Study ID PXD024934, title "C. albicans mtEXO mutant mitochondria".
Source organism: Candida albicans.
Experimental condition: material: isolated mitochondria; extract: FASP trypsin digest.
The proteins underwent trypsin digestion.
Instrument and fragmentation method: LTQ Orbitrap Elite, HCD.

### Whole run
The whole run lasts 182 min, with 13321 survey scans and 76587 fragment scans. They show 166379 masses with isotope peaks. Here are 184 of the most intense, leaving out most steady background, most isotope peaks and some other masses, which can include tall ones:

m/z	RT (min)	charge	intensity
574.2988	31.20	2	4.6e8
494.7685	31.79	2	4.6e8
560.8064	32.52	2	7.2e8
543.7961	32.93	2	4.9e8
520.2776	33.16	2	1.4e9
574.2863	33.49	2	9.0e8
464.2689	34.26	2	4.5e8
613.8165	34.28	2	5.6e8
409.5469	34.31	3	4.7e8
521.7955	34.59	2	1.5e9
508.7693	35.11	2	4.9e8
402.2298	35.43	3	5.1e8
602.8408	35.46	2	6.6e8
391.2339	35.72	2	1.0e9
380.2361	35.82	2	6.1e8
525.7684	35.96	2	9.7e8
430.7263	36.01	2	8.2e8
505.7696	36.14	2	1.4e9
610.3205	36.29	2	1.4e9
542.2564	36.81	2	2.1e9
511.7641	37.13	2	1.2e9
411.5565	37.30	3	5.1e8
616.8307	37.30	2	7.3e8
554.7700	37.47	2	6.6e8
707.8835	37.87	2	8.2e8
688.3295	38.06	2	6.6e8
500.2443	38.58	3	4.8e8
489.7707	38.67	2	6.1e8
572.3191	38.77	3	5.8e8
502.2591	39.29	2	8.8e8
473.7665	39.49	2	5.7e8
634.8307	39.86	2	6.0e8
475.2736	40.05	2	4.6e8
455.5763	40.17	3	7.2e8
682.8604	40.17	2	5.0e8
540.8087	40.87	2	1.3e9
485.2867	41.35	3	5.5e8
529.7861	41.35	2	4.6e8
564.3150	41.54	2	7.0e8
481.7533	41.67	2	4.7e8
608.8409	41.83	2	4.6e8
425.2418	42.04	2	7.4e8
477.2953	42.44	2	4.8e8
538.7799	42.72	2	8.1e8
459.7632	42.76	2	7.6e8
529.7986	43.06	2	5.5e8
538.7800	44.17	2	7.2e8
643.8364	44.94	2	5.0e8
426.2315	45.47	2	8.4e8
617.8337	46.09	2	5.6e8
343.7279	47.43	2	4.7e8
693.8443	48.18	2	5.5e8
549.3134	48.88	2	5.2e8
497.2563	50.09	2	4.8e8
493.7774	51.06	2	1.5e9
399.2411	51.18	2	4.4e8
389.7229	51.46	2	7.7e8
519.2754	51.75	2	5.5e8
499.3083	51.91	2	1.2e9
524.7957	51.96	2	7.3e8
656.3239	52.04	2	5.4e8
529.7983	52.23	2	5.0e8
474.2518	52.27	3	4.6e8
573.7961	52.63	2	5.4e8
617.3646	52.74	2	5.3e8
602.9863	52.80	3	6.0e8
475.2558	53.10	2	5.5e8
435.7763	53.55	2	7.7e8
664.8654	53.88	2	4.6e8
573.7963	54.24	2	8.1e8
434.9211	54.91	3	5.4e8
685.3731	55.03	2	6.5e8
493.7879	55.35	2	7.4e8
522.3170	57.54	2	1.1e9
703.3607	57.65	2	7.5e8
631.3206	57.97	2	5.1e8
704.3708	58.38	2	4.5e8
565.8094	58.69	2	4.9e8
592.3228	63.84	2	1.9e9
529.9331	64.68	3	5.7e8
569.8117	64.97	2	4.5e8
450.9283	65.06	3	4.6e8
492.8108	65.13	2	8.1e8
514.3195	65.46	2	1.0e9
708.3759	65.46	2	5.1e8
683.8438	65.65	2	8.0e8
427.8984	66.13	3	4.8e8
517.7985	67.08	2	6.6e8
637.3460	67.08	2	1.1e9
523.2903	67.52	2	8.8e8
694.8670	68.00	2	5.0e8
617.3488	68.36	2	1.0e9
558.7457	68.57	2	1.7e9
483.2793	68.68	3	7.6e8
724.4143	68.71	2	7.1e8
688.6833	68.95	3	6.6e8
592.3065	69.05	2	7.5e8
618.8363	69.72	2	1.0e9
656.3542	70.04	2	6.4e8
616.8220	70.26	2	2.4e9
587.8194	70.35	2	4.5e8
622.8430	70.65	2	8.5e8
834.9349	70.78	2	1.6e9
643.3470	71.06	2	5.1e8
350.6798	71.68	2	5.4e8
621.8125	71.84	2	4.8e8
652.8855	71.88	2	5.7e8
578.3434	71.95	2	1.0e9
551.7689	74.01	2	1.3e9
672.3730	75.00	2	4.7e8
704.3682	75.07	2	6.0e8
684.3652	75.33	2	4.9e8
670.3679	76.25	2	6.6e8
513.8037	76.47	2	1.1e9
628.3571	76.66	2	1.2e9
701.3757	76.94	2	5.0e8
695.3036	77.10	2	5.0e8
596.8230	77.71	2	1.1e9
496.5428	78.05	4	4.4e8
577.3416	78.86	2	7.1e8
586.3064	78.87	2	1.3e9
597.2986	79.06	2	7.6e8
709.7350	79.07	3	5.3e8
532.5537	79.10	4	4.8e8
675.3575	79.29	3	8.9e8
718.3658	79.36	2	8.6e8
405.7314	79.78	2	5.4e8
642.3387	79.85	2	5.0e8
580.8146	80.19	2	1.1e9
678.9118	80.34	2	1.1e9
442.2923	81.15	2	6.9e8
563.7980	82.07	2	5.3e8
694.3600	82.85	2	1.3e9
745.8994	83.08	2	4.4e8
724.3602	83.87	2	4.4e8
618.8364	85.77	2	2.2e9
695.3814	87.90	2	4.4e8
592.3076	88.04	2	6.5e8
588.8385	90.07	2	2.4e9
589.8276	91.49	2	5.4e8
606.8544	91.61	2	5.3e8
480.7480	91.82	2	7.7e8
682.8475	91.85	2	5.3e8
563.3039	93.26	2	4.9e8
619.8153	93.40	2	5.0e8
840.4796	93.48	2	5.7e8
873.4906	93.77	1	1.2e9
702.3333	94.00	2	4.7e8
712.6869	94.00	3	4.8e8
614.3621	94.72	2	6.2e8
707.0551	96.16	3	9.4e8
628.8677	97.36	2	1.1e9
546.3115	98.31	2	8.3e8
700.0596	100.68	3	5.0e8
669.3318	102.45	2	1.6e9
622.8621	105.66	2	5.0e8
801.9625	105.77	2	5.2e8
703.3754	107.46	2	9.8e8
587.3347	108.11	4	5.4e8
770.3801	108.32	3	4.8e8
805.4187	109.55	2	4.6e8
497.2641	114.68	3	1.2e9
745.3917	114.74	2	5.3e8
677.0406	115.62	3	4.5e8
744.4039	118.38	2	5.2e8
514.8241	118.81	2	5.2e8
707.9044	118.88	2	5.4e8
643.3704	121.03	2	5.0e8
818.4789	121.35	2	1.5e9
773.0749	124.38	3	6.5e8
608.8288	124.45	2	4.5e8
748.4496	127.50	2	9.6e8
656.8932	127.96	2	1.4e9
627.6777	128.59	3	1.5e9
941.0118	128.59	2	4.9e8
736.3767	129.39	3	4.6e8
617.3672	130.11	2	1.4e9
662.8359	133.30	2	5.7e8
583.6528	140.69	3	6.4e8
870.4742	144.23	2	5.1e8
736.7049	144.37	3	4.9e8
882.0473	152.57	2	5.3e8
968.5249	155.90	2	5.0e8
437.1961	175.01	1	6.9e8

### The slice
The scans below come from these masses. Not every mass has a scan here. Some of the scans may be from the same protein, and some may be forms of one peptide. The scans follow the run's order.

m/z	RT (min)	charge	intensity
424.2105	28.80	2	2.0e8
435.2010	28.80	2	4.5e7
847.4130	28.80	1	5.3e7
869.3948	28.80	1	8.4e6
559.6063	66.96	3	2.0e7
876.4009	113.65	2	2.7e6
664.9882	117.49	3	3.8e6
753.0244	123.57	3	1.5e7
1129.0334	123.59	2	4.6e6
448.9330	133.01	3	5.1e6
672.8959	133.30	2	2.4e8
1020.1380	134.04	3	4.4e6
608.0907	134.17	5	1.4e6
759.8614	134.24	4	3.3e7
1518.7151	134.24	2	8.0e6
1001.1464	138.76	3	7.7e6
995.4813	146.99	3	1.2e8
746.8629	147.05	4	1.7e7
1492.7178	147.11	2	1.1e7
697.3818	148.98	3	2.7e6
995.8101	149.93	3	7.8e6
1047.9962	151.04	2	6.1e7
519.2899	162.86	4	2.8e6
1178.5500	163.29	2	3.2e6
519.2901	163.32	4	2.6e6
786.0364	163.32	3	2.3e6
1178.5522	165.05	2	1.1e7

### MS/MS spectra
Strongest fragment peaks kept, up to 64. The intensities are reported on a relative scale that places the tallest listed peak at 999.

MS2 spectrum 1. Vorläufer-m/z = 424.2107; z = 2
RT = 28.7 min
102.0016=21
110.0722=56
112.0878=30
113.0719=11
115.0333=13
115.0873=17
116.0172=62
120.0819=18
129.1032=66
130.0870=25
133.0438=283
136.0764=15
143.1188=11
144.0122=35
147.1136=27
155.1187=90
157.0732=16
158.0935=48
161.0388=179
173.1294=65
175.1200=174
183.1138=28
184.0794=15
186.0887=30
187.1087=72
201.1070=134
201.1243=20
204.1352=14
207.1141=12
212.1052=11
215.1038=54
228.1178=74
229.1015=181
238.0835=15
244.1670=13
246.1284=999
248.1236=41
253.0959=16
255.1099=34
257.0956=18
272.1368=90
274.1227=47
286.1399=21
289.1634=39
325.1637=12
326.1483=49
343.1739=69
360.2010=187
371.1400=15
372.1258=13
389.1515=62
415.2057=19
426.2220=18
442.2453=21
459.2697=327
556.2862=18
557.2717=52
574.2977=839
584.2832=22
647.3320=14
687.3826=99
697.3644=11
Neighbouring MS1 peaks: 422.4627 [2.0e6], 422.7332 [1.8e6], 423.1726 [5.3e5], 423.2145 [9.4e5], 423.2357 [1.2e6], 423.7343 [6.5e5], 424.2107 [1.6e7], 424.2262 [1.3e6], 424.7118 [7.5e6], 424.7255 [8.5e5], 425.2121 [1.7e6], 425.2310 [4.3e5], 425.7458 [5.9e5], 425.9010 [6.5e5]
Ion assignments: y(1) (175.12); y(2) (289.16); y(3) (360.20); y(4) (459.27); y(5) (574.30); y(6) (687.38); b(2) (274.12); b(3) (389.15); y(1)-NH3 (158.09); y(2)-NH3 (272.14); y(3)-NH3 (343.17); y(4)-NH3 (442.25); y(5)-H2O (556.29); y(5)-NH3 (557.27); b(3)-H2O (371.14); a(1) (133.04); a(2) (246.13); precursor-H2O++ (415.21); internal AN (186.09); internal DV-CO (187.11); internal DV (215.10); internal DVA (286.14); imm R-NH3 (112.09)
Candidates: {"C(cam)IDVANR": "99%"}

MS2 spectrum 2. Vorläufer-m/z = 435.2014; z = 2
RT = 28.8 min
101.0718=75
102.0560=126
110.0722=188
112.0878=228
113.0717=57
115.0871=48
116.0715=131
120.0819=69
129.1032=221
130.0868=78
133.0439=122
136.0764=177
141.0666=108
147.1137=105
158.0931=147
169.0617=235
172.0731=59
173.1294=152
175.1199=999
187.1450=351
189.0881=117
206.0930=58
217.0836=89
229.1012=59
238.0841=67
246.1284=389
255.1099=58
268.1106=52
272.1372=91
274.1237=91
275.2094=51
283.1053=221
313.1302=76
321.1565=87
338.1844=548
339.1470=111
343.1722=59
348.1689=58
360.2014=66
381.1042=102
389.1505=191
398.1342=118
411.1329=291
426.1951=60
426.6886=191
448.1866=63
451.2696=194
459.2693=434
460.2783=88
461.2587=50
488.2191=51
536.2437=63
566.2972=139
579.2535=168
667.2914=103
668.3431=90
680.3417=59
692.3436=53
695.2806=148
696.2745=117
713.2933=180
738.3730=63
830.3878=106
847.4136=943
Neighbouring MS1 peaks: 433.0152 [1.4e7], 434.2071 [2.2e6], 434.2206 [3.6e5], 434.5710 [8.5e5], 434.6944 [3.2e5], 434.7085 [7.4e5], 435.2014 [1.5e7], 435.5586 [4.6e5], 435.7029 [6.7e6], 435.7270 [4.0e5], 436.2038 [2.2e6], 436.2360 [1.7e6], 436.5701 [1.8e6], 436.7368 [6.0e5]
Against scan 1, the neutral mass is about 21.98 Da heavier. Recurring here: that scan's b(2), y(1), y(3) and y(4). Shifted by that mass: that scan's b(3) to 411.13.
Ion assignments: y(1) (175.12); y(3) (360.20); y(4) (459.27); b(2) (274.12); b(3) (411.13); b(6) (695.28); y(1)-NH3 (158.09); y(2)-NH3 (272.14); y(3)-NH3 (343.17); y(5)-NH3 (579.25); y(6)-NH3 (692.34); a(1) (133.04); a(2) (246.13); a(6) (667.29); precursor-H2O++ (426.20); precursor-NH3++ (426.69); imm R-NH3 (112.09)
Candidates: {"C(cam)IDVANR and a sodium ion in place of a proton (+21.982 Da), position not fixed by the fragments": "90%"}

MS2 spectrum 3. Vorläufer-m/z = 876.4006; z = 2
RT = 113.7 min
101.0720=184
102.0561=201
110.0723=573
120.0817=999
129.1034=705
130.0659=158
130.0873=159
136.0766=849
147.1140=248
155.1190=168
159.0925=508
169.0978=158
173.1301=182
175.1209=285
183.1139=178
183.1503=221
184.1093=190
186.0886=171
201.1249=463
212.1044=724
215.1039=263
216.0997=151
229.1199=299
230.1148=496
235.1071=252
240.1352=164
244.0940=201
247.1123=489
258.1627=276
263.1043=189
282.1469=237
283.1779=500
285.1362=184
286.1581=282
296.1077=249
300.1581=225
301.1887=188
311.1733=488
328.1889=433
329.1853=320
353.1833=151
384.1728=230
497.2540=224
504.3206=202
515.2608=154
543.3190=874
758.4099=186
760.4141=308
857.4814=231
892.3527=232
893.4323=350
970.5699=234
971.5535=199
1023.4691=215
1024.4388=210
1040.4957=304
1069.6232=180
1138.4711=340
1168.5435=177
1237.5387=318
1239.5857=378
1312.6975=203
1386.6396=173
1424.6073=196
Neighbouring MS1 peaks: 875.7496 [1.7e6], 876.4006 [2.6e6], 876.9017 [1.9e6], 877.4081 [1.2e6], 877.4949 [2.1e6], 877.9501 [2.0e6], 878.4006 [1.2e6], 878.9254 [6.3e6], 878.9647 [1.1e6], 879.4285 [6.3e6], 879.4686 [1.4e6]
Ion assignments: y(2) (247.11); y(3) (384.17); y(9) (1138.47); y(10) (1237.54); b(3) (230.11); b(4) (329.19); b(5) (515.26); b(3)-H2O (212.10); b(4)-H2O (311.17); b(5)-H2O (497.25); a(2) (101.07); a(4) (301.19); imm H (110.07); imm F (120.08); imm Y (136.08); imm W (159.09)
Candidates: {"AGTVWVNTYNDFHPM": "99%"}

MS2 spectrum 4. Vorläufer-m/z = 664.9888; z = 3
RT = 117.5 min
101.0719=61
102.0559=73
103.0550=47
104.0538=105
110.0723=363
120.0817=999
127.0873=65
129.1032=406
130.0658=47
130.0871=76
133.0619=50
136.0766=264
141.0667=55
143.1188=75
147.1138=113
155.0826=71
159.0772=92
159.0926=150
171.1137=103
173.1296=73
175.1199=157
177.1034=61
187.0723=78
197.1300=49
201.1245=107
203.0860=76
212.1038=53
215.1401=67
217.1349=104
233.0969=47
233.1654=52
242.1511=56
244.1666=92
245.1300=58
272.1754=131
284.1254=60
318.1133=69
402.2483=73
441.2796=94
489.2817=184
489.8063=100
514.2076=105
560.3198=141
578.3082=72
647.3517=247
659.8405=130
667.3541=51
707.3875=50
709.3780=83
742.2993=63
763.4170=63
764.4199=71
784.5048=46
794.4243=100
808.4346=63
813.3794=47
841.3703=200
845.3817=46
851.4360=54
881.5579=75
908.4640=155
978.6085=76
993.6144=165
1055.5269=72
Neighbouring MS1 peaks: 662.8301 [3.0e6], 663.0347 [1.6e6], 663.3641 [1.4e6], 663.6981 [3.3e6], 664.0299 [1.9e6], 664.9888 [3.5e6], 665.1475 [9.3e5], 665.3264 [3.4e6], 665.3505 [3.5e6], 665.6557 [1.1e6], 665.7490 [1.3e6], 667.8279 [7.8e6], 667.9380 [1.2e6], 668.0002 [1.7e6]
Ion assignments: y(1) (175.12); y(4) (402.25); y(5) (489.28); y(6) (560.32); y(7) (647.35); y(8) (794.42); y(9) (851.44); y(10) (908.46); y(11) (1055.53); b(4) (514.21); b(6) (742.30); b(7) (841.37); a(7) (813.38); internal SA-H2O (141.07); internal GI-CO (143.12); internal SA (159.08); internal GI (171.11); internal VP (197.13); internal PF-CO (217.13); internal PF (245.13); imm M (104.05); imm H (110.07); imm F (120.08)
Candidates: {"NDFHPMVPFGGFSASGIGR": "99%"}

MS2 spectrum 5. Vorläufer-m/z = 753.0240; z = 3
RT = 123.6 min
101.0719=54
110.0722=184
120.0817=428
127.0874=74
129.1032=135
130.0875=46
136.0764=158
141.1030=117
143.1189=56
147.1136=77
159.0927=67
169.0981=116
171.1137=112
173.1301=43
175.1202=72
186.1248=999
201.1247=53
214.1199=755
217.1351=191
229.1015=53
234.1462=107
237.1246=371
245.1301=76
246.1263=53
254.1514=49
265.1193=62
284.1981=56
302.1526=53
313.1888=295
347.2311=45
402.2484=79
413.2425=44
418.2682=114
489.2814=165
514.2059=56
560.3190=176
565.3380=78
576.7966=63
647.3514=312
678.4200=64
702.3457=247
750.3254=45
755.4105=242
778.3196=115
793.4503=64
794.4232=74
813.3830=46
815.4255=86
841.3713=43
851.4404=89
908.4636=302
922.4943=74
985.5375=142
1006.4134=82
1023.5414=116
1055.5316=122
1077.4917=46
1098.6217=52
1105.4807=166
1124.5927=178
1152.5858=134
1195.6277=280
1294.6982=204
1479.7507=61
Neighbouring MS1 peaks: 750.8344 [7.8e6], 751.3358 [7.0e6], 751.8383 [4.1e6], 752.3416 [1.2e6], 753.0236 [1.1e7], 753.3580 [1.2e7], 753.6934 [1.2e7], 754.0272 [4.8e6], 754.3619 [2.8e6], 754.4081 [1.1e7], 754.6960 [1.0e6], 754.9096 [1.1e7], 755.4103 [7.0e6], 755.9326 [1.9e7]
Against scan 4, the neutral mass is about 264.11 Da heavier. The peaks in common include that scan's y(4), y(5), y(6), y(7), y(8), y(9), y(10) and y(11). Moved by the same mass: that scan's b(4) to 778.32 (b(6) here), b(6) to 1006.41 (b(8) here), b(7) to 1105.48 (b(9) here).
Ion assignments: y(1) (175.12); y(4) (402.25); y(5) (489.28); y(6) (560.32); y(7) (647.35); y(8) (794.42); y(9) (851.44); y(10) (908.46); y(11) (1055.53); y(12) (1152.59); y(12)++ (576.80); y(15) (1479.75); b(2) (265.12); b(6) (778.32); b(8) (1006.41); b(9) (1105.48); a(2) (237.12); a(6) (750.33); a(9) (1077.49); internal PFG (302.15); internal NDFH (514.21); imm H (110.07); imm F (120.08); imm Y (136.08)
Candidates: {"TYNDFHPMVPFGGFSASGIGR": "99%"}

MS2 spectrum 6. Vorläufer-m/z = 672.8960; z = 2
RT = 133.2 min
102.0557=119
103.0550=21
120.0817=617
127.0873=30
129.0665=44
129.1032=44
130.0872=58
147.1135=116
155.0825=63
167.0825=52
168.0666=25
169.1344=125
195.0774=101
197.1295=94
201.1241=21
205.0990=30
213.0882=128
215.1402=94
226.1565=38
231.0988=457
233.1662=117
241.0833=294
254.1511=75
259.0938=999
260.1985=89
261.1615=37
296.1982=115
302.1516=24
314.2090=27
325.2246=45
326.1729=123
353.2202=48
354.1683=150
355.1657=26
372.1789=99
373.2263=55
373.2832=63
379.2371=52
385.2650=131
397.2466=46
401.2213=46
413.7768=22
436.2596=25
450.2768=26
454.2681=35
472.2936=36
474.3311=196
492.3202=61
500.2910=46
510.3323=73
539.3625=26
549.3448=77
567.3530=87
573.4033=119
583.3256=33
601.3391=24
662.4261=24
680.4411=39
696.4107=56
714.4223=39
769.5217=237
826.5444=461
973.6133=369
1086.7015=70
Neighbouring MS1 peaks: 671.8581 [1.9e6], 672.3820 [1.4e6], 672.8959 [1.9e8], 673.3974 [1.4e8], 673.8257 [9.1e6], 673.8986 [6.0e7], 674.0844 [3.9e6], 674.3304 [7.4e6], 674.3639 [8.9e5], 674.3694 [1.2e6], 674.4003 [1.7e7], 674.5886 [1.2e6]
Ion assignments: y(1) (147.11); y(2) (260.20); y(3) (373.28); y(4) (474.33); y(5) (573.40); y(7) (769.52); y(7)++ (385.27); y(8) (826.54); y(8)++ (413.78); y(9) (973.61); y(10) (1086.70); b(2) (259.09); b(3) (372.18); y(1)-H2O (129.10); y(1)-NH3 (130.09); b(2)-H2O (241.08); b(3)-H2O (354.17); a(1) (102.06); a(2) (231.10); internal GP-CO (127.09); internal GP (155.08); internal PV-CO (169.13); internal PV (197.13); internal VT (201.12); internal FG (205.10); internal TL (215.14); internal IF-CO (233.17); internal GPV (254.15); internal IF (261.16); internal PVV (296.20); internal FGP (302.15); internal VTL (314.21); internal GPVV (353.22); internal PVVT (397.25); internal FGPV (401.22); internal PVVTL (510.33); imm F (120.08)
Candidates: {"EEIFGPVVTLIK": "99%"}

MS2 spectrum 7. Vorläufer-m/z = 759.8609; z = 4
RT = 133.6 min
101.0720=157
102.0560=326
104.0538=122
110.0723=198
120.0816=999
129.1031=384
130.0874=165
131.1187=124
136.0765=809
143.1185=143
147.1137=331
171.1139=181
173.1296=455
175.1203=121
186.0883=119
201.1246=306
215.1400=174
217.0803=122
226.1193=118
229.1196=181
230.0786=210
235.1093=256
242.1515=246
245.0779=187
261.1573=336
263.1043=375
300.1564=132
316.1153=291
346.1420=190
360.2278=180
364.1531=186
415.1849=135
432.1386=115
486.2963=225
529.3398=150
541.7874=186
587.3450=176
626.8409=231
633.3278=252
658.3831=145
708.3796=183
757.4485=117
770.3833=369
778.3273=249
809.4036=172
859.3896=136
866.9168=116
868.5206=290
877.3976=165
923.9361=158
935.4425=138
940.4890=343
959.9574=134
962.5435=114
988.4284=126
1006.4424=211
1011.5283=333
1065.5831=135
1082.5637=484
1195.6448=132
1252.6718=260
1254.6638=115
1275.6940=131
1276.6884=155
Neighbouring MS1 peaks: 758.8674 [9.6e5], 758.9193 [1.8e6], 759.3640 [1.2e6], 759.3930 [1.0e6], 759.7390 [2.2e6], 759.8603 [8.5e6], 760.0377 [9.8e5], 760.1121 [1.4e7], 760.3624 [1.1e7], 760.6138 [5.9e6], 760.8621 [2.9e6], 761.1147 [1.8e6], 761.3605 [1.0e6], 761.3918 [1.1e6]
Ion assignments: y(1) (147.11); y(2) (261.16); y(3) (360.23); y(6) (633.33); y(7) (770.38); y(9) (940.49); y(10) (1011.53); y(11) (1082.56); y(11)++ (541.79); y(12) (1195.64); y(13) (1252.67); y(13)++ (626.84); y(14)++ (708.38); y(16)++ (809.40); y(17)++ (866.92); y(18)++ (923.94); b(2) (263.10); b(3) (364.15); b(7) (778.33); b(8) (877.40); b(9) (1006.44); y(1)-H2O (129.10); y(1)-NH3 (130.09); b(3)-H2O (346.14); b(8)-H2O (859.39); b(9)-H2O (988.43); a(2) (235.11); internal AV-CO (143.12); internal AV (171.11); internal TV-CO (173.13); internal AN (186.09); internal TV (201.12); internal VE (229.12); internal ND (230.08); internal GLA (242.15); internal DE (245.08); internal EAV (300.16); internal DEA (316.12); internal VDEA (415.18); internal NDSD (432.14); imm E (102.06); imm H (110.07); imm F (120.08); imm Y (136.08)
Candidates: {"FDTVDEAVELANDSDYGLAAGIHSADVNK": "99%"}

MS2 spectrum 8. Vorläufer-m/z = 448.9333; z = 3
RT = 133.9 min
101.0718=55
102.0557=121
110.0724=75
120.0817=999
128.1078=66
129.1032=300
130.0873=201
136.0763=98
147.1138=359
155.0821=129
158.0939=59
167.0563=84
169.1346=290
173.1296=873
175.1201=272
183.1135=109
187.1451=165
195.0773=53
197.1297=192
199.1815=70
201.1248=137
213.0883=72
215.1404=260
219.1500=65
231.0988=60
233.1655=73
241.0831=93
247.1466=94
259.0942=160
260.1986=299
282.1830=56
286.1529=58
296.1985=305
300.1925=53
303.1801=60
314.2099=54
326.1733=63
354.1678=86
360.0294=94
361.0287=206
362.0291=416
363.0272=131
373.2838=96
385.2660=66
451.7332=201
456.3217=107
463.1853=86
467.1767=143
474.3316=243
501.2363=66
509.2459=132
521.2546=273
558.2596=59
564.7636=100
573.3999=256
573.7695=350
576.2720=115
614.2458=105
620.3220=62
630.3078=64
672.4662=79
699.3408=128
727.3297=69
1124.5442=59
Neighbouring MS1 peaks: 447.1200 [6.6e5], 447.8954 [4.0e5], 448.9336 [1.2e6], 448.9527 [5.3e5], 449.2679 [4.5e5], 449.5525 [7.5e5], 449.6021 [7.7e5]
Same neutral mass as scan 6, at another charge. The peaks in common include scan 6's b(2), y(1), y(2), y(3), y(4), y(5) and y(7)++.
Ion assignments: y(1) (147.11); y(2) (260.20); y(3) (373.28); y(3)++ (187.15); y(4) (474.33); y(5) (573.40); y(6) (672.47); y(7)++ (385.27); b(2) (259.09); b(5) (576.27); y(1)-H2O (129.10); y(1)-NH3 (130.09); y(4)-H2O (456.32); b(2)-H2O (241.08); b(3)-H2O (354.17); b(4)-H2O (501.24); b(5)-H2O (558.26); a(1) (102.06); a(2) (231.10); internal VVT-H2O (282.18); internal PVV (296.20); internal VVT (300.19); internal VTL (314.21); imm F (120.08)
Candidates: {"EEIFGPVVTLIK": "99%"}

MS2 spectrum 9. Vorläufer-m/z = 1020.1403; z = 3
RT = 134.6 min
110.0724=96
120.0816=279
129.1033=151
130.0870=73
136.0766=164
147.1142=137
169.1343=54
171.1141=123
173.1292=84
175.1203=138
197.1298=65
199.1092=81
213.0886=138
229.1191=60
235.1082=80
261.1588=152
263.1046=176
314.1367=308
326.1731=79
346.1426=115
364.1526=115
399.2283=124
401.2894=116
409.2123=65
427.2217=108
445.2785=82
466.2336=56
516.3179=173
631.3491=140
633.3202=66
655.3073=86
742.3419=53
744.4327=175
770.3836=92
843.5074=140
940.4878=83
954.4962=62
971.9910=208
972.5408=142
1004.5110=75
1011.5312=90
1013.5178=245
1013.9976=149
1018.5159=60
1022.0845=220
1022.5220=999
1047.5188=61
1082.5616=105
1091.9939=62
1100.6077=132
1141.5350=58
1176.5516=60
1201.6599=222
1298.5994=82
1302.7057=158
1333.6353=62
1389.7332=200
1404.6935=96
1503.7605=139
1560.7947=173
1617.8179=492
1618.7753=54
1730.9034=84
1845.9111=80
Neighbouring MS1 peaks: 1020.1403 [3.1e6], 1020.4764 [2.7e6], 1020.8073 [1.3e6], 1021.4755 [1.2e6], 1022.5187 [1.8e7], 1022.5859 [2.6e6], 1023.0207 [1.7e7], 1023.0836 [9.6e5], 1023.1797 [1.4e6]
Ion assignments: y(1) (147.11); y(2) (261.16); y(6) (633.32); y(7) (770.38); y(9) (940.49); y(10) (1011.53); y(11) (1082.56); y(16) (1617.82); y(23)++ (1176.55); y(25)++ (1298.60); b(2) (263.10); b(3) (364.15); y(1)-H2O (129.10); y(1)-NH3 (130.09); b(3)-H2O (346.14); a(2) (235.11); imm H (110.07); imm F (120.08); imm Y (136.08)
Candidates: {"FDTVDEAVELANDSDYGLAAGIHSADVNK, carrying a sodium ion in place of a proton (+21.982 Da) at an undetermined site": "40%", "another sequence or form": "60%"}

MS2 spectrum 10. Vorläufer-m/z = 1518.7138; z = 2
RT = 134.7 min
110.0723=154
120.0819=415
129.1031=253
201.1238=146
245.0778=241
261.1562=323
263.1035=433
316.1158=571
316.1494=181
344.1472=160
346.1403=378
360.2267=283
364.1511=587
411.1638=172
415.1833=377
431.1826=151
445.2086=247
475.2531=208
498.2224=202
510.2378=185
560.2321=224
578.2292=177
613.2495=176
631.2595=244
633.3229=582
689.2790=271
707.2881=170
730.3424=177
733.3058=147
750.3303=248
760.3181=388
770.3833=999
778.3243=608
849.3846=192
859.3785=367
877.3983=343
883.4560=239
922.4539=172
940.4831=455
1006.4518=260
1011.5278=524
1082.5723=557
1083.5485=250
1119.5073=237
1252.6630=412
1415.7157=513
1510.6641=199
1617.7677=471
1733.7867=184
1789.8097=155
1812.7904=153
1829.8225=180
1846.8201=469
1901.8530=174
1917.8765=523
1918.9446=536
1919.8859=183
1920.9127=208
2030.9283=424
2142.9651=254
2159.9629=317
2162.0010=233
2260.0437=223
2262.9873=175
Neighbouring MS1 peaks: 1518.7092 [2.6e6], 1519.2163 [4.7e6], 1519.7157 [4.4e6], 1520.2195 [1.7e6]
The same neutral mass as scan 7, at another charge. The peaks in common include scan 7's y(2), y(3), y(6), y(7), y(9), y(10), y(11) and y(13).
Ion assignments: y(2) (261.16); y(3) (360.23); y(4) (475.25); y(6) (633.32); y(7) (770.38); y(8) (883.46); y(9) (940.48); y(10) (1011.53); y(11) (1082.57); y(13) (1252.66); y(14) (1415.72); y(16) (1617.77); y(18) (1846.82); y(19) (1917.88); b(2) (263.10); b(3) (364.15); b(6) (707.29); b(7) (778.32); b(8) (877.40); b(9) (1006.45); b(10) (1119.51); y(1)-H2O (129.10); y(18)-NH3 (1829.82); y(21)-NH3 (2142.97); b(3)-H2O (346.14); b(4)-H2O (445.21); b(5)-H2O (560.23); b(6)-H2O (689.28); b(7)-H2O (760.32); b(8)-H2O (859.38); a(7) (750.33); internal TV (201.12); internal DE (245.08); internal DEA (316.12); internal DTV (316.15); internal VDE (344.15); internal HSAD (411.16); internal VDEA (415.18); imm H (110.07); imm F (120.08)
Candidates: {"FDTVDEAVELANDSDYGLAAGIHSADVNK": "99%"}

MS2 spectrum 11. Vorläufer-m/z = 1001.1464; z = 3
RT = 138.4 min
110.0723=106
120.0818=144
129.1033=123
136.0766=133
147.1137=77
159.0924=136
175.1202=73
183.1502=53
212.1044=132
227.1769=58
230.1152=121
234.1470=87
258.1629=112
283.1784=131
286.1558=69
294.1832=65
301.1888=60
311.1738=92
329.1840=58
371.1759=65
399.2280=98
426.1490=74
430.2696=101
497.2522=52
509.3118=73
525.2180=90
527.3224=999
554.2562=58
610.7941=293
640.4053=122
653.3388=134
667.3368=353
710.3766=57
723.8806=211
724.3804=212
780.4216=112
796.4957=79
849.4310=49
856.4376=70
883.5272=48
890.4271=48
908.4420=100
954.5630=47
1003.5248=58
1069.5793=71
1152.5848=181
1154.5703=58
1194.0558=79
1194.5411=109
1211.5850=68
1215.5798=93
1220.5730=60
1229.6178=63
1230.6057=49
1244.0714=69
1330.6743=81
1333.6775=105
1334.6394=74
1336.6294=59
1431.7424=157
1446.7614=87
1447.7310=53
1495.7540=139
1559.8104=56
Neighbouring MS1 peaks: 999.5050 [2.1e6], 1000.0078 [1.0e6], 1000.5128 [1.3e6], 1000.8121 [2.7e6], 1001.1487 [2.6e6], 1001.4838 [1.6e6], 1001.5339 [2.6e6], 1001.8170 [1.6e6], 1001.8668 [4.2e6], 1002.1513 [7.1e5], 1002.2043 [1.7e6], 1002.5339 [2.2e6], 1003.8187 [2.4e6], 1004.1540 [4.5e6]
Ion assignments: y(1) (175.12); y(12) (1152.58); y(15) (1495.75); y(22)++ (1194.06); y(24)++ (1336.63); b(3) (230.12); b(4) (329.18); y(15)-CH4SO (1431.74); b(3)-H2O (212.10); b(4)-H2O (311.17); b(5)-H2O (497.25); a(4) (301.19); imm H (110.07); imm F (120.08); imm Y (136.08); imm W (159.09)
Candidates: {"AGTVWVNTYNDFHPM(ox)VPFGGFSASGIGR selected as M+1": "85%", "another sequence or form": "15%"}

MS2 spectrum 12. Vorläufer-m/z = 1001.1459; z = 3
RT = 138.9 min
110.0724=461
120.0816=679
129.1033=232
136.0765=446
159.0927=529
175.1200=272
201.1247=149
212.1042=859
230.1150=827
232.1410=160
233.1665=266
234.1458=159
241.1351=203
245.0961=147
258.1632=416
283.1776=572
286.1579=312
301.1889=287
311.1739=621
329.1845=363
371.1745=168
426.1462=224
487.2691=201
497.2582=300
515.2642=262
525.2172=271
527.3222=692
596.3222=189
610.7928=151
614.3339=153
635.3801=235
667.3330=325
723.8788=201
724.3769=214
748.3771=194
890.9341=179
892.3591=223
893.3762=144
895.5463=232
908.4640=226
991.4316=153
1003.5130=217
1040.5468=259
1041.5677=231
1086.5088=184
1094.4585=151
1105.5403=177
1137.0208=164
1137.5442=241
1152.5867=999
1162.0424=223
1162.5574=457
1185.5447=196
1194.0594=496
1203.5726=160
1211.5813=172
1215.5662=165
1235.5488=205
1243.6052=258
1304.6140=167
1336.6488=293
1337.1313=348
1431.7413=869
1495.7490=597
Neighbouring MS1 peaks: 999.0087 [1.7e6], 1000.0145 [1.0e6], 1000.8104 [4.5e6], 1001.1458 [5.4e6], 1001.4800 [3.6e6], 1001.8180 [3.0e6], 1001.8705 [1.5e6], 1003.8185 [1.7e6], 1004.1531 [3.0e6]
Ion assignments: y(1) (175.12); y(2) (232.14); y(10) (908.46); y(12) (1152.59); y(15) (1495.75); y(15)++ (748.38); y(20)++ (1086.51); y(22)++ (1194.06); b(3) (230.12); b(4) (329.18); b(5) (515.26); b(6) (614.33); y(15)-CH4SO (1431.74); y(22)-NH3++ (1185.54); b(3)-H2O (212.10); b(4)-H2O (311.17); b(5)-H2O (497.26); b(6)-H2O (596.32); a(4) (301.19); a(5) (487.27); internal TV (201.12); internal PM(ox) (245.10); internal VW-CO (258.16); internal VW (286.16); imm H (110.07); imm F (120.08); imm Y (136.08); imm W (159.09)
Candidates: {"AGTVWVNTYNDFHPM(ox)VPFGGFSASGIGR selected as M+1": "90%"}

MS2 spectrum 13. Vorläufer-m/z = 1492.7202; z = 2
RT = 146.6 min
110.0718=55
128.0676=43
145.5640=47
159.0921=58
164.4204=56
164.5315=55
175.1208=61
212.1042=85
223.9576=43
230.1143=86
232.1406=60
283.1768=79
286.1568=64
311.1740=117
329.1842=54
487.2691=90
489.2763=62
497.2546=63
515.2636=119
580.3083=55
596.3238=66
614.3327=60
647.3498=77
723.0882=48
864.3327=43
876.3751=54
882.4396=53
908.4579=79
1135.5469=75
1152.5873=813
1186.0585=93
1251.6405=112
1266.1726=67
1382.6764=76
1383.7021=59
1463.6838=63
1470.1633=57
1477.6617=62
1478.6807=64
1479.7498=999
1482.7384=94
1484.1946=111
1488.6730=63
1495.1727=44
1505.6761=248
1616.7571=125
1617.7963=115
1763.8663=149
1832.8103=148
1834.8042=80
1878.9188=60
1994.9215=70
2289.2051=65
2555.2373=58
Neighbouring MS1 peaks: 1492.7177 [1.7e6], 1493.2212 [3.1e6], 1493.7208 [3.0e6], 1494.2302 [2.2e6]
Relative to scan 5, this peptide measures about 727.38 Da heavier. Recurring here: scan 5's y(1), y(5), y(7), y(10), y(12) and y(15). Moved by the same mass: that scan's b(6) to 1505.68 (b(13) here).
Ion assignments: y(1) (175.12); y(2) (232.14); y(5) (489.28); y(7) (647.35); y(10) (908.46); y(12) (1152.59); y(13) (1251.64); y(14) (1382.68); y(15) (1479.75); y(17) (1763.87); y(17)++ (882.44); y(18) (1878.92); y(22)++ (1186.06); b(3) (230.11); b(4) (329.18); b(5) (515.26); b(6) (614.33); b(13) (1505.68); b(16) (1832.81); y(12)-NH3 (1135.55); b(3)-H2O (212.10); b(4)-H2O (311.17); b(5)-H2O (497.25); b(6)-H2O (596.32); b(13)-NH3 (1488.67); a(5) (487.27); precursor-NH3++ (1484.19); internal VW (286.16); imm H (110.07); imm W (159.09)
Candidates: {"AGTVWVNTYNDFHPMVPFGGFSASGIGR": "99%"}

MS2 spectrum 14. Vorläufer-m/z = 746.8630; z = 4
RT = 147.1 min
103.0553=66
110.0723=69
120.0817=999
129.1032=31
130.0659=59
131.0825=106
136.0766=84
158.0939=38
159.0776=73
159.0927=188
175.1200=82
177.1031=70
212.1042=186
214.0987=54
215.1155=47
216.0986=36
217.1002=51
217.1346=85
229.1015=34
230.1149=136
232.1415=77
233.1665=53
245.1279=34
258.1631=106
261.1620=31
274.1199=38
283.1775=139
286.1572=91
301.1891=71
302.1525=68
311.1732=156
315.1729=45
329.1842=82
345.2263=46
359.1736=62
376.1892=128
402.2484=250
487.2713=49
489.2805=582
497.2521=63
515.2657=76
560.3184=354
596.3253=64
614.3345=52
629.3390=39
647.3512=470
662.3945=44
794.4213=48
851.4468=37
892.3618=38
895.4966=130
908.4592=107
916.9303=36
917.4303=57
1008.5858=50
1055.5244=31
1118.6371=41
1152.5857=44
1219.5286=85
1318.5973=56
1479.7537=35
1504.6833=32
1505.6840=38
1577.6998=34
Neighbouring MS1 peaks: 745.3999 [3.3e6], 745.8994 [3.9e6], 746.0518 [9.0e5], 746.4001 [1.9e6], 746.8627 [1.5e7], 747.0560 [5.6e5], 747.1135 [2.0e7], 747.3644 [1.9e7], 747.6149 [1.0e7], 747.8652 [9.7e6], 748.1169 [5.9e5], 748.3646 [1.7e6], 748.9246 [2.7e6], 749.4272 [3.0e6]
The same neutral mass as scan 13, at another charge. Shared peaks include scan 13's b(13), y(1), y(2), y(5), y(7), y(10), y(12) and y(15).
Ion assignments: y(1) (175.12); y(2) (232.14); y(3) (345.23); y(4) (402.25); y(5) (489.28); y(6) (560.32); y(7) (647.35); y(8) (794.42); y(9) (851.45); y(10) (908.46); y(11) (1055.52); y(12) (1152.59); y(15) (1479.75); b(3) (230.11); b(4) (329.18); b(5) (515.27); b(6) (614.33); b(13) (1505.68); b(16)++ (916.93); y(1)-NH3 (158.09); y(2)-NH3 (215.12); y(7)-H2O (629.34); y(7)-H2O++ (315.17); b(3)-H2O (212.10); b(4)-H2O (311.17); b(5)-H2O (497.25); b(6)-H2O (596.33); a(4) (301.19); a(5) (487.27); internal GT-CO (131.08); internal GT (159.08); internal NT (216.10); internal PF-CO (217.13); internal PM (229.10); internal PF (245.13); internal VW-CO (258.16); internal VW (286.16); internal PFG (302.15); internal PFGG (359.17); imm H (110.07); imm F (120.08); imm Y (136.08); imm W (159.09); b(16)++ iso1 (917.43)
Candidates: {"AGTVWVNTYNDFHPMVPFGGFSASGIGR": "99%"}

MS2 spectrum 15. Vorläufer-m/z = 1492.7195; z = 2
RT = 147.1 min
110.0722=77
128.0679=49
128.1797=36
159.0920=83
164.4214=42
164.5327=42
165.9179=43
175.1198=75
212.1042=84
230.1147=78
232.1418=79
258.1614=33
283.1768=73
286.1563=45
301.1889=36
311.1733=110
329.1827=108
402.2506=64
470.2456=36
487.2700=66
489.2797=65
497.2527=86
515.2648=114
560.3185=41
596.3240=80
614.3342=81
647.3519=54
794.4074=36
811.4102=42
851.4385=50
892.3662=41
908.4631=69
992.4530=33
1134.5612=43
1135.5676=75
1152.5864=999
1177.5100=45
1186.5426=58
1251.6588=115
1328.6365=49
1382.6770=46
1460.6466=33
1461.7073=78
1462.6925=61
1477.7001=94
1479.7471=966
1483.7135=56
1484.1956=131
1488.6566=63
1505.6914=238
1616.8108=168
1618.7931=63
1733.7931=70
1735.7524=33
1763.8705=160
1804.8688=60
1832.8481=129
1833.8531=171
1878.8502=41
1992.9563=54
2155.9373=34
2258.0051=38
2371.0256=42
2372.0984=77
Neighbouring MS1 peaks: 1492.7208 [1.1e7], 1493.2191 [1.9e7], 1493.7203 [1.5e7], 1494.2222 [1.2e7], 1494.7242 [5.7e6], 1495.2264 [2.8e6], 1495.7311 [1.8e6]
Same precursor as scan 13. Recurring here: scan 13's y(2), y(5), y(7), y(10), y(12), y(13), y(15) and y(17).
Ion assignments: y(1) (175.12); y(2) (232.14); y(4) (402.25); y(5) (489.28); y(6) (560.32); y(7) (647.35); y(9) (851.44); y(10) (908.46); y(12) (1152.59); y(13) (1251.66); y(15) (1479.75); y(16) (1616.81); y(17) (1763.87); y(19) (1992.96); y(24)++ (1328.64); b(3) (230.11); b(4) (329.18); b(5) (515.26); b(6) (614.33); b(13) (1505.69); b(15) (1733.79); b(16) (1832.85); y(12)-H2O (1134.56); y(12)-NH3 (1135.57); b(3)-H2O (212.10); b(4)-H2O (311.17); b(5)-H2O (497.25); b(6)-H2O (596.32); b(8)-H2O (811.41); b(13)-NH3 (1488.66); a(4) (301.19); a(5) (487.27); a(13) (1477.70); a(16) (1804.87); precursor-H2O++ (1483.71); precursor-NH3++ (1484.20); internal VW-CO (258.16); internal VW (286.16); imm H (110.07); imm W (159.09); b(16) iso1 (1833.85)
Candidates: {"AGTVWVNTYNDFHPMVPFGGFSASGIGR": "99%"}

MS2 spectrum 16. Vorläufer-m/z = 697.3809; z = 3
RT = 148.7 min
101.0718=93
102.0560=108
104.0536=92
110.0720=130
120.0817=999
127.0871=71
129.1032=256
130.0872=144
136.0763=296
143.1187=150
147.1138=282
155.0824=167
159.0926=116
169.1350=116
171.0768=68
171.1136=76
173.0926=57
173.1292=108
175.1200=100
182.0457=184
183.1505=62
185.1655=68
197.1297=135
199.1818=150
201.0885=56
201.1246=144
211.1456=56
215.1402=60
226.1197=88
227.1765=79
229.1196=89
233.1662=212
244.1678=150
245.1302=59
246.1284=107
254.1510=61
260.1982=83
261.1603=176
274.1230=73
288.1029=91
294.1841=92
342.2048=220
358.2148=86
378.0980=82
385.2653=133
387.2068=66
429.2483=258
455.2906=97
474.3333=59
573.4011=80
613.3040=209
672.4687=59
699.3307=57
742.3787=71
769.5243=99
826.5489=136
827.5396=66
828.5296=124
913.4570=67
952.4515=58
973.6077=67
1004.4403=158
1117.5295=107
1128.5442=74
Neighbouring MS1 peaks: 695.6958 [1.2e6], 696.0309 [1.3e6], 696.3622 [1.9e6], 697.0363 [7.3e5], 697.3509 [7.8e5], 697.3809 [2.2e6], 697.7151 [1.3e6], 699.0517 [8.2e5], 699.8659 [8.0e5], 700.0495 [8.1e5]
Against scan 8, the neutral mass is about 745.34 Da heavier. The peaks in common include that scan's y(1), y(2), y(4), y(5), y(6) and y(7)++. Moved by the same mass: that scan's b(2) to 1004.44 (b(8) here).
Ion assignments: y(1) (147.11); y(2) (260.20); y(4) (474.33); y(5) (573.40); y(6) (672.47); y(7) (769.52); y(7)++ (385.27); y(8) (826.55); y(9) (973.61); b(3) (378.10); b(8) (1004.44); b(9) (1117.53); y(1)-H2O (129.10); y(1)-NH3 (130.09); internal GPV (254.15); imm E (102.06); imm M (104.05); imm F (120.08)
Candidates: {"DM(ox)DIVREEIFGPVVTLIK": "99%"}

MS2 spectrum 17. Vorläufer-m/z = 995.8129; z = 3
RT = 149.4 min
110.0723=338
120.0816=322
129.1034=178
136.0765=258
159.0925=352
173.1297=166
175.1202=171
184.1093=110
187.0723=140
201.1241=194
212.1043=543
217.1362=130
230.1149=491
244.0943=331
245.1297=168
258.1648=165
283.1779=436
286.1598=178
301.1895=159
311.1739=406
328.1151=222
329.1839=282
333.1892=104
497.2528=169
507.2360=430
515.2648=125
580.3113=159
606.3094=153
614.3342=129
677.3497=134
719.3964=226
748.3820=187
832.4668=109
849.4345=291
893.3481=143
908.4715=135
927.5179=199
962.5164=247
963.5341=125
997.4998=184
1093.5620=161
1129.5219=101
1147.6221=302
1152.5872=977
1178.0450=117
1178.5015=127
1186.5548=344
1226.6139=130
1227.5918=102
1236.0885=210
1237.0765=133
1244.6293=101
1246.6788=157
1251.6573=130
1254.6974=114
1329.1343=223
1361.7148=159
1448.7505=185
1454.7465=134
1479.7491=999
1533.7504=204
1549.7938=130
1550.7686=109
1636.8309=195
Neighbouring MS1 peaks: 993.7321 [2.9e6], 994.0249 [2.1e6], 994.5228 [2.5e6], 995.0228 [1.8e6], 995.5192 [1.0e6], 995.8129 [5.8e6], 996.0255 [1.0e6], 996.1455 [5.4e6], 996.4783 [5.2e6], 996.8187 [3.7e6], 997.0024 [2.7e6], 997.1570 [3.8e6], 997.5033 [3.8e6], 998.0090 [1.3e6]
Relative to scan 13, this peptide measures about 0.99 Da heavier. Recurring here: scan 13's b(4), b(5), b(6), y(1), y(10), y(12), y(13) and y(15). Moved by the same mass, divided by the ion's charge: scan 13's y(22)++ to 1186.55.
Ion assignments: y(1) (175.12); y(10) (908.47); y(12) (1152.59); y(13) (1251.66); y(15) (1479.75); y(21)++ (1129.52); y(22)++ (1186.55); y(23)++ (1236.09); y(24)++ (1329.13); b(3) (230.11); b(4) (329.18); b(5) (515.26); b(6) (614.33); y(22)-NH3++ (1178.05); b(3)-H2O (212.10); b(4)-H2O (311.17); b(5)-H2O (497.25); a(4) (301.19); internal TV-CO (173.13); internal TV (201.12); internal PF-CO (217.14); internal PF (245.13); imm H (110.07); imm F (120.08); imm Y (136.08); imm W (159.09)
Candidates: {"AGTVWVNTYN(deam)DFHPMVPFGGFSASGIGR": "75%", "AGTVWVN(deam)TYNDFHPMVPFGGFSASGIGR": "5%", "another sequence or form": "20%"}
The site of the modification is ambiguous.

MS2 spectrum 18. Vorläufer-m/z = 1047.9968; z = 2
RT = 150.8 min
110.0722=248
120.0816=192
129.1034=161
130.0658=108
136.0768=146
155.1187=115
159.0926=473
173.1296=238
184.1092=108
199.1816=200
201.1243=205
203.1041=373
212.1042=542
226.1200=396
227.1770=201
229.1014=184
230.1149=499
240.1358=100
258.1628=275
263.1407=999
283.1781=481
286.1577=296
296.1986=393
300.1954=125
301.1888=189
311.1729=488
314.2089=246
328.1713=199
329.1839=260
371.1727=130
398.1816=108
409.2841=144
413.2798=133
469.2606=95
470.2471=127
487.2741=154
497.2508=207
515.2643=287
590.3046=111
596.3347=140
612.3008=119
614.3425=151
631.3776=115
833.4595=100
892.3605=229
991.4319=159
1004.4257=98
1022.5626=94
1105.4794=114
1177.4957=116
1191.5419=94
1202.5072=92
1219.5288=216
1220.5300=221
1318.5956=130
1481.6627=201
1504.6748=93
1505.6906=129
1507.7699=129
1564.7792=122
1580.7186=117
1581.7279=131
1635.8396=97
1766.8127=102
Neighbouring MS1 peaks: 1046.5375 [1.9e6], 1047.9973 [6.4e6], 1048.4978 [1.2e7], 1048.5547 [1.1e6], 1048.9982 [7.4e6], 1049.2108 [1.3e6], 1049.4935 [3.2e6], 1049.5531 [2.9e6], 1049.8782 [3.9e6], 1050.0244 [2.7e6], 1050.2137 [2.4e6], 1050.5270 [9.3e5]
Compared with scan 3, the neutral mass is about 343.19 Da heavier. The peaks in common include that scan's b(3), b(4) and b(5). Moved by the same mass: scan 3's y(2) to 590.30 (y(5) here), y(9) to 1481.66 (y(12) here), y(10) to 1580.72 (y(13) here).
Ion assignments: y(2) (263.14); y(5) (590.30); y(12) (1481.66); y(13) (1580.72); y(14) (1766.81); b(3) (230.11); b(4) (329.18); b(5) (515.26); b(13) (1505.69); b(3)-H2O (212.10); b(4)-H2O (311.17); b(5)-H2O (497.25); a(4) (301.19); internal PMV (328.17); imm H (110.07); imm F (120.08); imm Y (136.08); imm W (159.09); y(13) iso1 (1581.73)
Candidates: {"AGTVWVNTYNDFHPMVPF": "90%"}

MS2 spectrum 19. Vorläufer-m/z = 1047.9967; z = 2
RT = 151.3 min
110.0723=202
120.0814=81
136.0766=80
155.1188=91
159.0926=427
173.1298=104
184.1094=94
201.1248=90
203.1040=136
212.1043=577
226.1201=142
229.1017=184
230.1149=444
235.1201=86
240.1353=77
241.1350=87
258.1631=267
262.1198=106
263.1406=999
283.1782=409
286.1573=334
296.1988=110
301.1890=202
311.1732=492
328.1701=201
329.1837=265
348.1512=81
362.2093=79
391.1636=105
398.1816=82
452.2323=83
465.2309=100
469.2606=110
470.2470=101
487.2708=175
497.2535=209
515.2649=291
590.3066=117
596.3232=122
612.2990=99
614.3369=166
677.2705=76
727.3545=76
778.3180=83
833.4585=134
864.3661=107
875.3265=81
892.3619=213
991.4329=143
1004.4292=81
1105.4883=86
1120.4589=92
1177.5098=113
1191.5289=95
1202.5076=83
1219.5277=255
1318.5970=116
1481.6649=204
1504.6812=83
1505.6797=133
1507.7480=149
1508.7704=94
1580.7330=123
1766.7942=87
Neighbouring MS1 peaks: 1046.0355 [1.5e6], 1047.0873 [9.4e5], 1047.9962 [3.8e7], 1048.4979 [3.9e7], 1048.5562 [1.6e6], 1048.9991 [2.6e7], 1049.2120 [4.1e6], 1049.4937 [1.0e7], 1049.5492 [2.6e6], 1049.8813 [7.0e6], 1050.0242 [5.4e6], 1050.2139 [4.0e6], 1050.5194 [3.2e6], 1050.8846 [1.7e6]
Same precursor as scan 18. The peaks in common include that scan's b(4), b(5), b(13), y(2), y(5), y(12), y(13) and y(14).
Ion assignments: y(2) (263.14); y(3) (362.21); y(5) (590.31); y(6) (727.35); y(12) (1481.66); y(13) (1580.73); y(14) (1766.79); b(3) (230.11); b(4) (329.18); b(5) (515.26); b(6) (614.34); b(13) (1505.68); b(3)-H2O (212.10); b(4)-H2O (311.17); b(5)-H2O (497.25); b(6)-H2O (596.32); a(4) (301.19); a(5) (487.27); internal TV-CO (173.13); internal TV (201.12); internal PM (229.10); internal HP (235.12); internal VW-CO (258.16); internal VW (286.16); internal PMV (328.17); internal HPMV (465.23); imm H (110.07); imm F (120.08); imm Y (136.08); imm W (159.09)
Candidates: {"AGTVWVNTYNDFHPMVPF": "90%"}

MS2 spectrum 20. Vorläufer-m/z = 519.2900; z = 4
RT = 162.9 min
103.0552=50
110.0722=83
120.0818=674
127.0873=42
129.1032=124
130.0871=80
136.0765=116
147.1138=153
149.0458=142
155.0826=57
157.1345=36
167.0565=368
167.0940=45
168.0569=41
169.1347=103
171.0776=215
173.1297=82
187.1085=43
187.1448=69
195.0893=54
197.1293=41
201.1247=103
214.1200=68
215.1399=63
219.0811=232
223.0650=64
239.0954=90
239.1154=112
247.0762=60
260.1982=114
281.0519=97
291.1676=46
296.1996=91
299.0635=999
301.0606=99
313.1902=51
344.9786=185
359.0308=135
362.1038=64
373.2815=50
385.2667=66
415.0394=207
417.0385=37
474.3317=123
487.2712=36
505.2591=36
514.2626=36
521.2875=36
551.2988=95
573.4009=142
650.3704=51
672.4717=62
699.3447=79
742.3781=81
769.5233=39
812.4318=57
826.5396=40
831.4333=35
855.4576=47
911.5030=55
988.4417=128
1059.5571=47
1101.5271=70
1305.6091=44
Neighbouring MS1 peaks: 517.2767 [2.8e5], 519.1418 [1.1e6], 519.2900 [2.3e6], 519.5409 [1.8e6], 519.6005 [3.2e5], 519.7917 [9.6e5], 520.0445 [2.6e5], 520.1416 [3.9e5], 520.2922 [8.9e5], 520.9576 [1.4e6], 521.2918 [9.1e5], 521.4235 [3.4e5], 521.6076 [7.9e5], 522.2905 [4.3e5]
Against scan 16, the neutral mass is about 15.99 Da lighter. Shared peaks include scan 16's y(1), y(2), y(4), y(5), y(6), y(7), y(7)++ and y(8). Shifted by that mass: scan 16's b(3) to 362.10, b(8) to 988.44, b(9) to 1101.53.
Ion assignments: y(1) (147.11); y(2) (260.20); y(3) (373.28); y(3)++ (187.14); y(4) (474.33); y(5) (573.40); y(6) (672.47); y(7) (769.52); y(7)++ (385.27); y(8) (826.54); b(2) (247.08); b(3) (362.10); b(8) (988.44); b(9) (1101.53); b(11) (1305.61); y(1)-H2O (129.10); y(1)-NH3 (130.09); b(13)-H2O++ (742.38); a(2) (219.08); internal PVV (296.20); internal VREE (514.26); imm F (120.08)
Candidates: {"DMDIVREEIFGPVVTLIK": "99%"}

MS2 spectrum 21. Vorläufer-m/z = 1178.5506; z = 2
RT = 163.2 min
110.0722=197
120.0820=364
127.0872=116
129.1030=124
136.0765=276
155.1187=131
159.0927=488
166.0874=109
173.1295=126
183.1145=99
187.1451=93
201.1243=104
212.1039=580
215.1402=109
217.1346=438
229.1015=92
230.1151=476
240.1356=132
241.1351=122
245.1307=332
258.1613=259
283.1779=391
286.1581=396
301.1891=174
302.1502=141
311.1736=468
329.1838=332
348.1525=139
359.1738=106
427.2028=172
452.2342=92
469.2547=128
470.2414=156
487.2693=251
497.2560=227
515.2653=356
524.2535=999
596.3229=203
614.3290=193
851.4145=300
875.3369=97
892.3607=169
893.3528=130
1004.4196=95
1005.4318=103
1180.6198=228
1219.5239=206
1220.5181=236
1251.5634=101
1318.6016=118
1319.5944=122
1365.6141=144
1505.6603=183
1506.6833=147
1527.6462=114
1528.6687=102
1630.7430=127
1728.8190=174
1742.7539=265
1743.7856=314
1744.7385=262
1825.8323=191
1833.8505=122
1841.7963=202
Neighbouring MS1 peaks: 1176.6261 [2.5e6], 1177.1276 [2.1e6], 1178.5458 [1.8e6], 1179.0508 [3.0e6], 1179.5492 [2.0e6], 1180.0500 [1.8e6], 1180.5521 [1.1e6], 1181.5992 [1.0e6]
Relative to scan 18, the neutral mass is about 261.11 Da heavier. The peaks in common include scan 18's b(3), b(4), b(5) and b(13). Shifted by that mass: that scan's y(2) to 524.25 (y(5) here), y(5) to 851.41 (y(8) here), y(12) to 1742.75 (y(15) here), y(13) to 1841.80 (y(16) here).
Ion assignments: y(1) (166.09); y(4) (427.20); y(5) (524.25); y(8) (851.41); y(13) (1527.65); y(15) (1742.75); y(16) (1841.80); b(3) (230.12); b(4) (329.18); b(5) (515.27); b(6) (614.33); b(13) (1505.66); b(3)-H2O (212.10); b(4)-H2O (311.17); b(5)-H2O (497.26); b(6)-H2O (596.32); a(4) (301.19); a(5) (487.27); internal TV-CO (173.13); internal TV-H2O (183.11); internal TV (201.12); internal PF-CO (217.13); internal PM (229.10); internal PF (245.13); internal VW-CO (258.16); internal VW (286.16); internal PFG (302.15); internal PFGG (359.17); imm H (110.07); imm F (120.08); imm Y (136.08); imm W (159.09)
Candidates: {"AGTVWVNTYNDFHPMVPFGGF": "90%"}

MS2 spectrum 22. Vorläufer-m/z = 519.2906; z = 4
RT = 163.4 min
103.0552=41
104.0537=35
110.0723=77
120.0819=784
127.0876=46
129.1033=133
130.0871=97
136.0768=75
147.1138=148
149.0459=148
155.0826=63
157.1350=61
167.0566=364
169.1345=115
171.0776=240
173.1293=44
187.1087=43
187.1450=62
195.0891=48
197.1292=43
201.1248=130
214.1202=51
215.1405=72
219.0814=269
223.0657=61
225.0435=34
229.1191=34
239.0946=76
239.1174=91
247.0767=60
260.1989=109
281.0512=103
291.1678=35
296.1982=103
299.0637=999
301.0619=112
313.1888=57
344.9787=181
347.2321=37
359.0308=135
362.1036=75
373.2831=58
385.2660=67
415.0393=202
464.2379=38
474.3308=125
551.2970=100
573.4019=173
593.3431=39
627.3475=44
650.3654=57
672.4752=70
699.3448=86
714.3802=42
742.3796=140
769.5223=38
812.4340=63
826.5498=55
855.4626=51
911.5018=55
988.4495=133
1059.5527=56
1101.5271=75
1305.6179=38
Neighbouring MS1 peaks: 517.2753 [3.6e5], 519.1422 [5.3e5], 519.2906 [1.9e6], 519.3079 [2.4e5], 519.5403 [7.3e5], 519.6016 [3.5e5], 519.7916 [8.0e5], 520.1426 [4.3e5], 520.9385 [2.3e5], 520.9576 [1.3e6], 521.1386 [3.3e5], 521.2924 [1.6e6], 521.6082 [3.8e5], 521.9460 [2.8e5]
Same precursor as scan 20. Recurring here: scan 20's y(3), y(3)++, y(4), y(5), y(6), y(7), y(7)++ and y(8).
Ion assignments: y(1) (147.11); y(2) (260.20); y(3) (373.28); y(3)++ (187.15); y(4) (474.33); y(5) (573.40); y(6) (672.48); y(7) (769.52); y(7)++ (385.27); y(8) (826.55); b(2) (247.08); b(3) (362.10); b(8) (988.45); b(9) (1101.53); b(11) (1305.62); y(1)-H2O (129.10); y(1)-NH3 (130.09); b(13)-H2O++ (742.38); a(2) (219.08); internal PVV (296.20); imm M (104.05); imm F (120.08)
Candidates: {"DMDIVREEIFGPVVTLIK": "99%"}

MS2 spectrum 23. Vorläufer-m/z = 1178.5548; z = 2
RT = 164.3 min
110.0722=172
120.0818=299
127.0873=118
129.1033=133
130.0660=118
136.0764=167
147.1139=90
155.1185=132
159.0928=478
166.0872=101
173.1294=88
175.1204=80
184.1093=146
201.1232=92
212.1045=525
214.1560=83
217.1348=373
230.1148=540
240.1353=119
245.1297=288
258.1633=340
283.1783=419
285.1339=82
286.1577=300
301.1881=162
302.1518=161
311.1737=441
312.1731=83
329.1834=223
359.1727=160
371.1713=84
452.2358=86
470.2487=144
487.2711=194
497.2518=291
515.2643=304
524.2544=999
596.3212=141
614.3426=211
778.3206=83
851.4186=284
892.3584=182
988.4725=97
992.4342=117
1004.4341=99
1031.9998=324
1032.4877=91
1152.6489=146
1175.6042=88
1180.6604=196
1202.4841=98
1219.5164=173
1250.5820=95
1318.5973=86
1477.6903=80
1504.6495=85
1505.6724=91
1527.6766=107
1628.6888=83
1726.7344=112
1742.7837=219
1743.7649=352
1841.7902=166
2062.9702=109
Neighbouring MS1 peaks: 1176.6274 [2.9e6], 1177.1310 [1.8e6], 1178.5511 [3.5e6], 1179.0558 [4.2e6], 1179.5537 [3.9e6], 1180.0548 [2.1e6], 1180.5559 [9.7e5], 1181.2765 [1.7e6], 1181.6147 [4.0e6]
The same precursor as scan 21. The peaks in common include that scan's b(5), b(6), b(13), y(1), y(5), y(8), y(13) and y(15).
Ion assignments: y(1) (166.09); y(5) (524.25); y(8) (851.42); y(9) (988.47); y(11) (1250.58); y(13) (1527.68); y(15) (1742.78); b(3) (230.11); b(4) (329.18); b(5) (515.26); b(6) (614.34); b(13) (1505.67); b(3)-H2O (212.10); b(4)-H2O (311.17); b(5)-H2O (497.25); b(6)-H2O (596.32); a(4) (301.19); a(5) (487.27); a(13) (1477.69); internal TV-CO (173.13); internal TV (201.12); internal PF-CO (217.13); internal PF (245.13); internal VW-CO (258.16); internal FH (285.13); internal VW (286.16); internal PFG (302.15); internal PFGG (359.17); imm H (110.07); imm F (120.08); imm Y (136.08); imm W (159.09)
Candidates: {"AGTVWVNTYNDFHPMVPFGGF": "99%"}

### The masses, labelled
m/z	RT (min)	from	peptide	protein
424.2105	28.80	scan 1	C(cam)IDVANR	ALD5
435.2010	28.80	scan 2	C(cam)IDVANR plus a sodium ion in place of a proton (+21.982 Da), site not determined	ALD5
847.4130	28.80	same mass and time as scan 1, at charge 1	C(cam)IDVANR	ALD5
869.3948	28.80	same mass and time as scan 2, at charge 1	C(cam)IDVANR and a sodium ion in place of a proton (+21.982 Da), position not fixed by the fragments	ALD5
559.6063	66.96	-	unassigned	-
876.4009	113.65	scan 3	AGTVWVNTYNDFHPM	ALD5
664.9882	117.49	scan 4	NDFHPMVPFGGFSASGIGR	ALD5
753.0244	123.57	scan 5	TYNDFHPMVPFGGFSASGIGR	ALD5
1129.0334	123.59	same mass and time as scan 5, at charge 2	TYNDFHPMVPFGGFSASGIGR	ALD5
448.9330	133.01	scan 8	EEIFGPVVTLIK	ALD5
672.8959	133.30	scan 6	EEIFGPVVTLIK	ALD5
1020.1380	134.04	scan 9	FDTVDEAVELANDSDYGLAAGIHSADVNK plus a sodium ion in place of a proton (+21.982 Da), site not determined (only a guess)	ALD5, if the peptide is right
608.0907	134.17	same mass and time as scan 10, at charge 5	FDTVDEAVELANDSDYGLAAGIHSADVNK	ALD5
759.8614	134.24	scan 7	FDTVDEAVELANDSDYGLAAGIHSADVNK	ALD5
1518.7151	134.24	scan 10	FDTVDEAVELANDSDYGLAAGIHSADVNK	ALD5
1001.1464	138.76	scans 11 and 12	AGTVWVNTYNDFHPM(ox)VPFGGFSASGIGR selected as M+1	ALD5
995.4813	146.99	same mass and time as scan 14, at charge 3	AGTVWVNTYNDFHPMVPFGGFSASGIGR	ALD5
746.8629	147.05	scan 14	AGTVWVNTYNDFHPMVPFGGFSASGIGR	ALD5
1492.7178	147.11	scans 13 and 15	AGTVWVNTYNDFHPMVPFGGFSASGIGR	ALD5
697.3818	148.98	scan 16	DM(ox)DIVREEIFGPVVTLIK	ALD5
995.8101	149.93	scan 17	AGTVWVNTYN(deam)DFHPMVPFGGFSASGIGR (uncertain)	ALD5, if the peptide is right
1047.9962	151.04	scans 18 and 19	AGTVWVNTYNDFHPMVPF	ALD5
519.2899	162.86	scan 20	DMDIVREEIFGPVVTLIK	ALD5
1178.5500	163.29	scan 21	AGTVWVNTYNDFHPMVPFGGF	ALD5
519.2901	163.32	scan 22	DMDIVREEIFGPVVTLIK	ALD5
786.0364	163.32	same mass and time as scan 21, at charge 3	AGTVWVNTYNDFHPMVPFGGF	ALD5
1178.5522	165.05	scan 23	AGTVWVNTYNDFHPMVPFGGF	ALD5

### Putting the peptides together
- Scans 1, 2, 3, 4, 5, 6, 7, 8, 10, 11, 12, 13, 14, 15, 16, 18, 19, 20, 21, 22 and 23: 10 peptides of Aldehyde dehydrogenase (NAD(P)(+)) (ALD5, A0A1D8PGT5). These scans cover residues 392-445 and 448-475 of its 499 residues. Scans 9 and 17 may belong here too.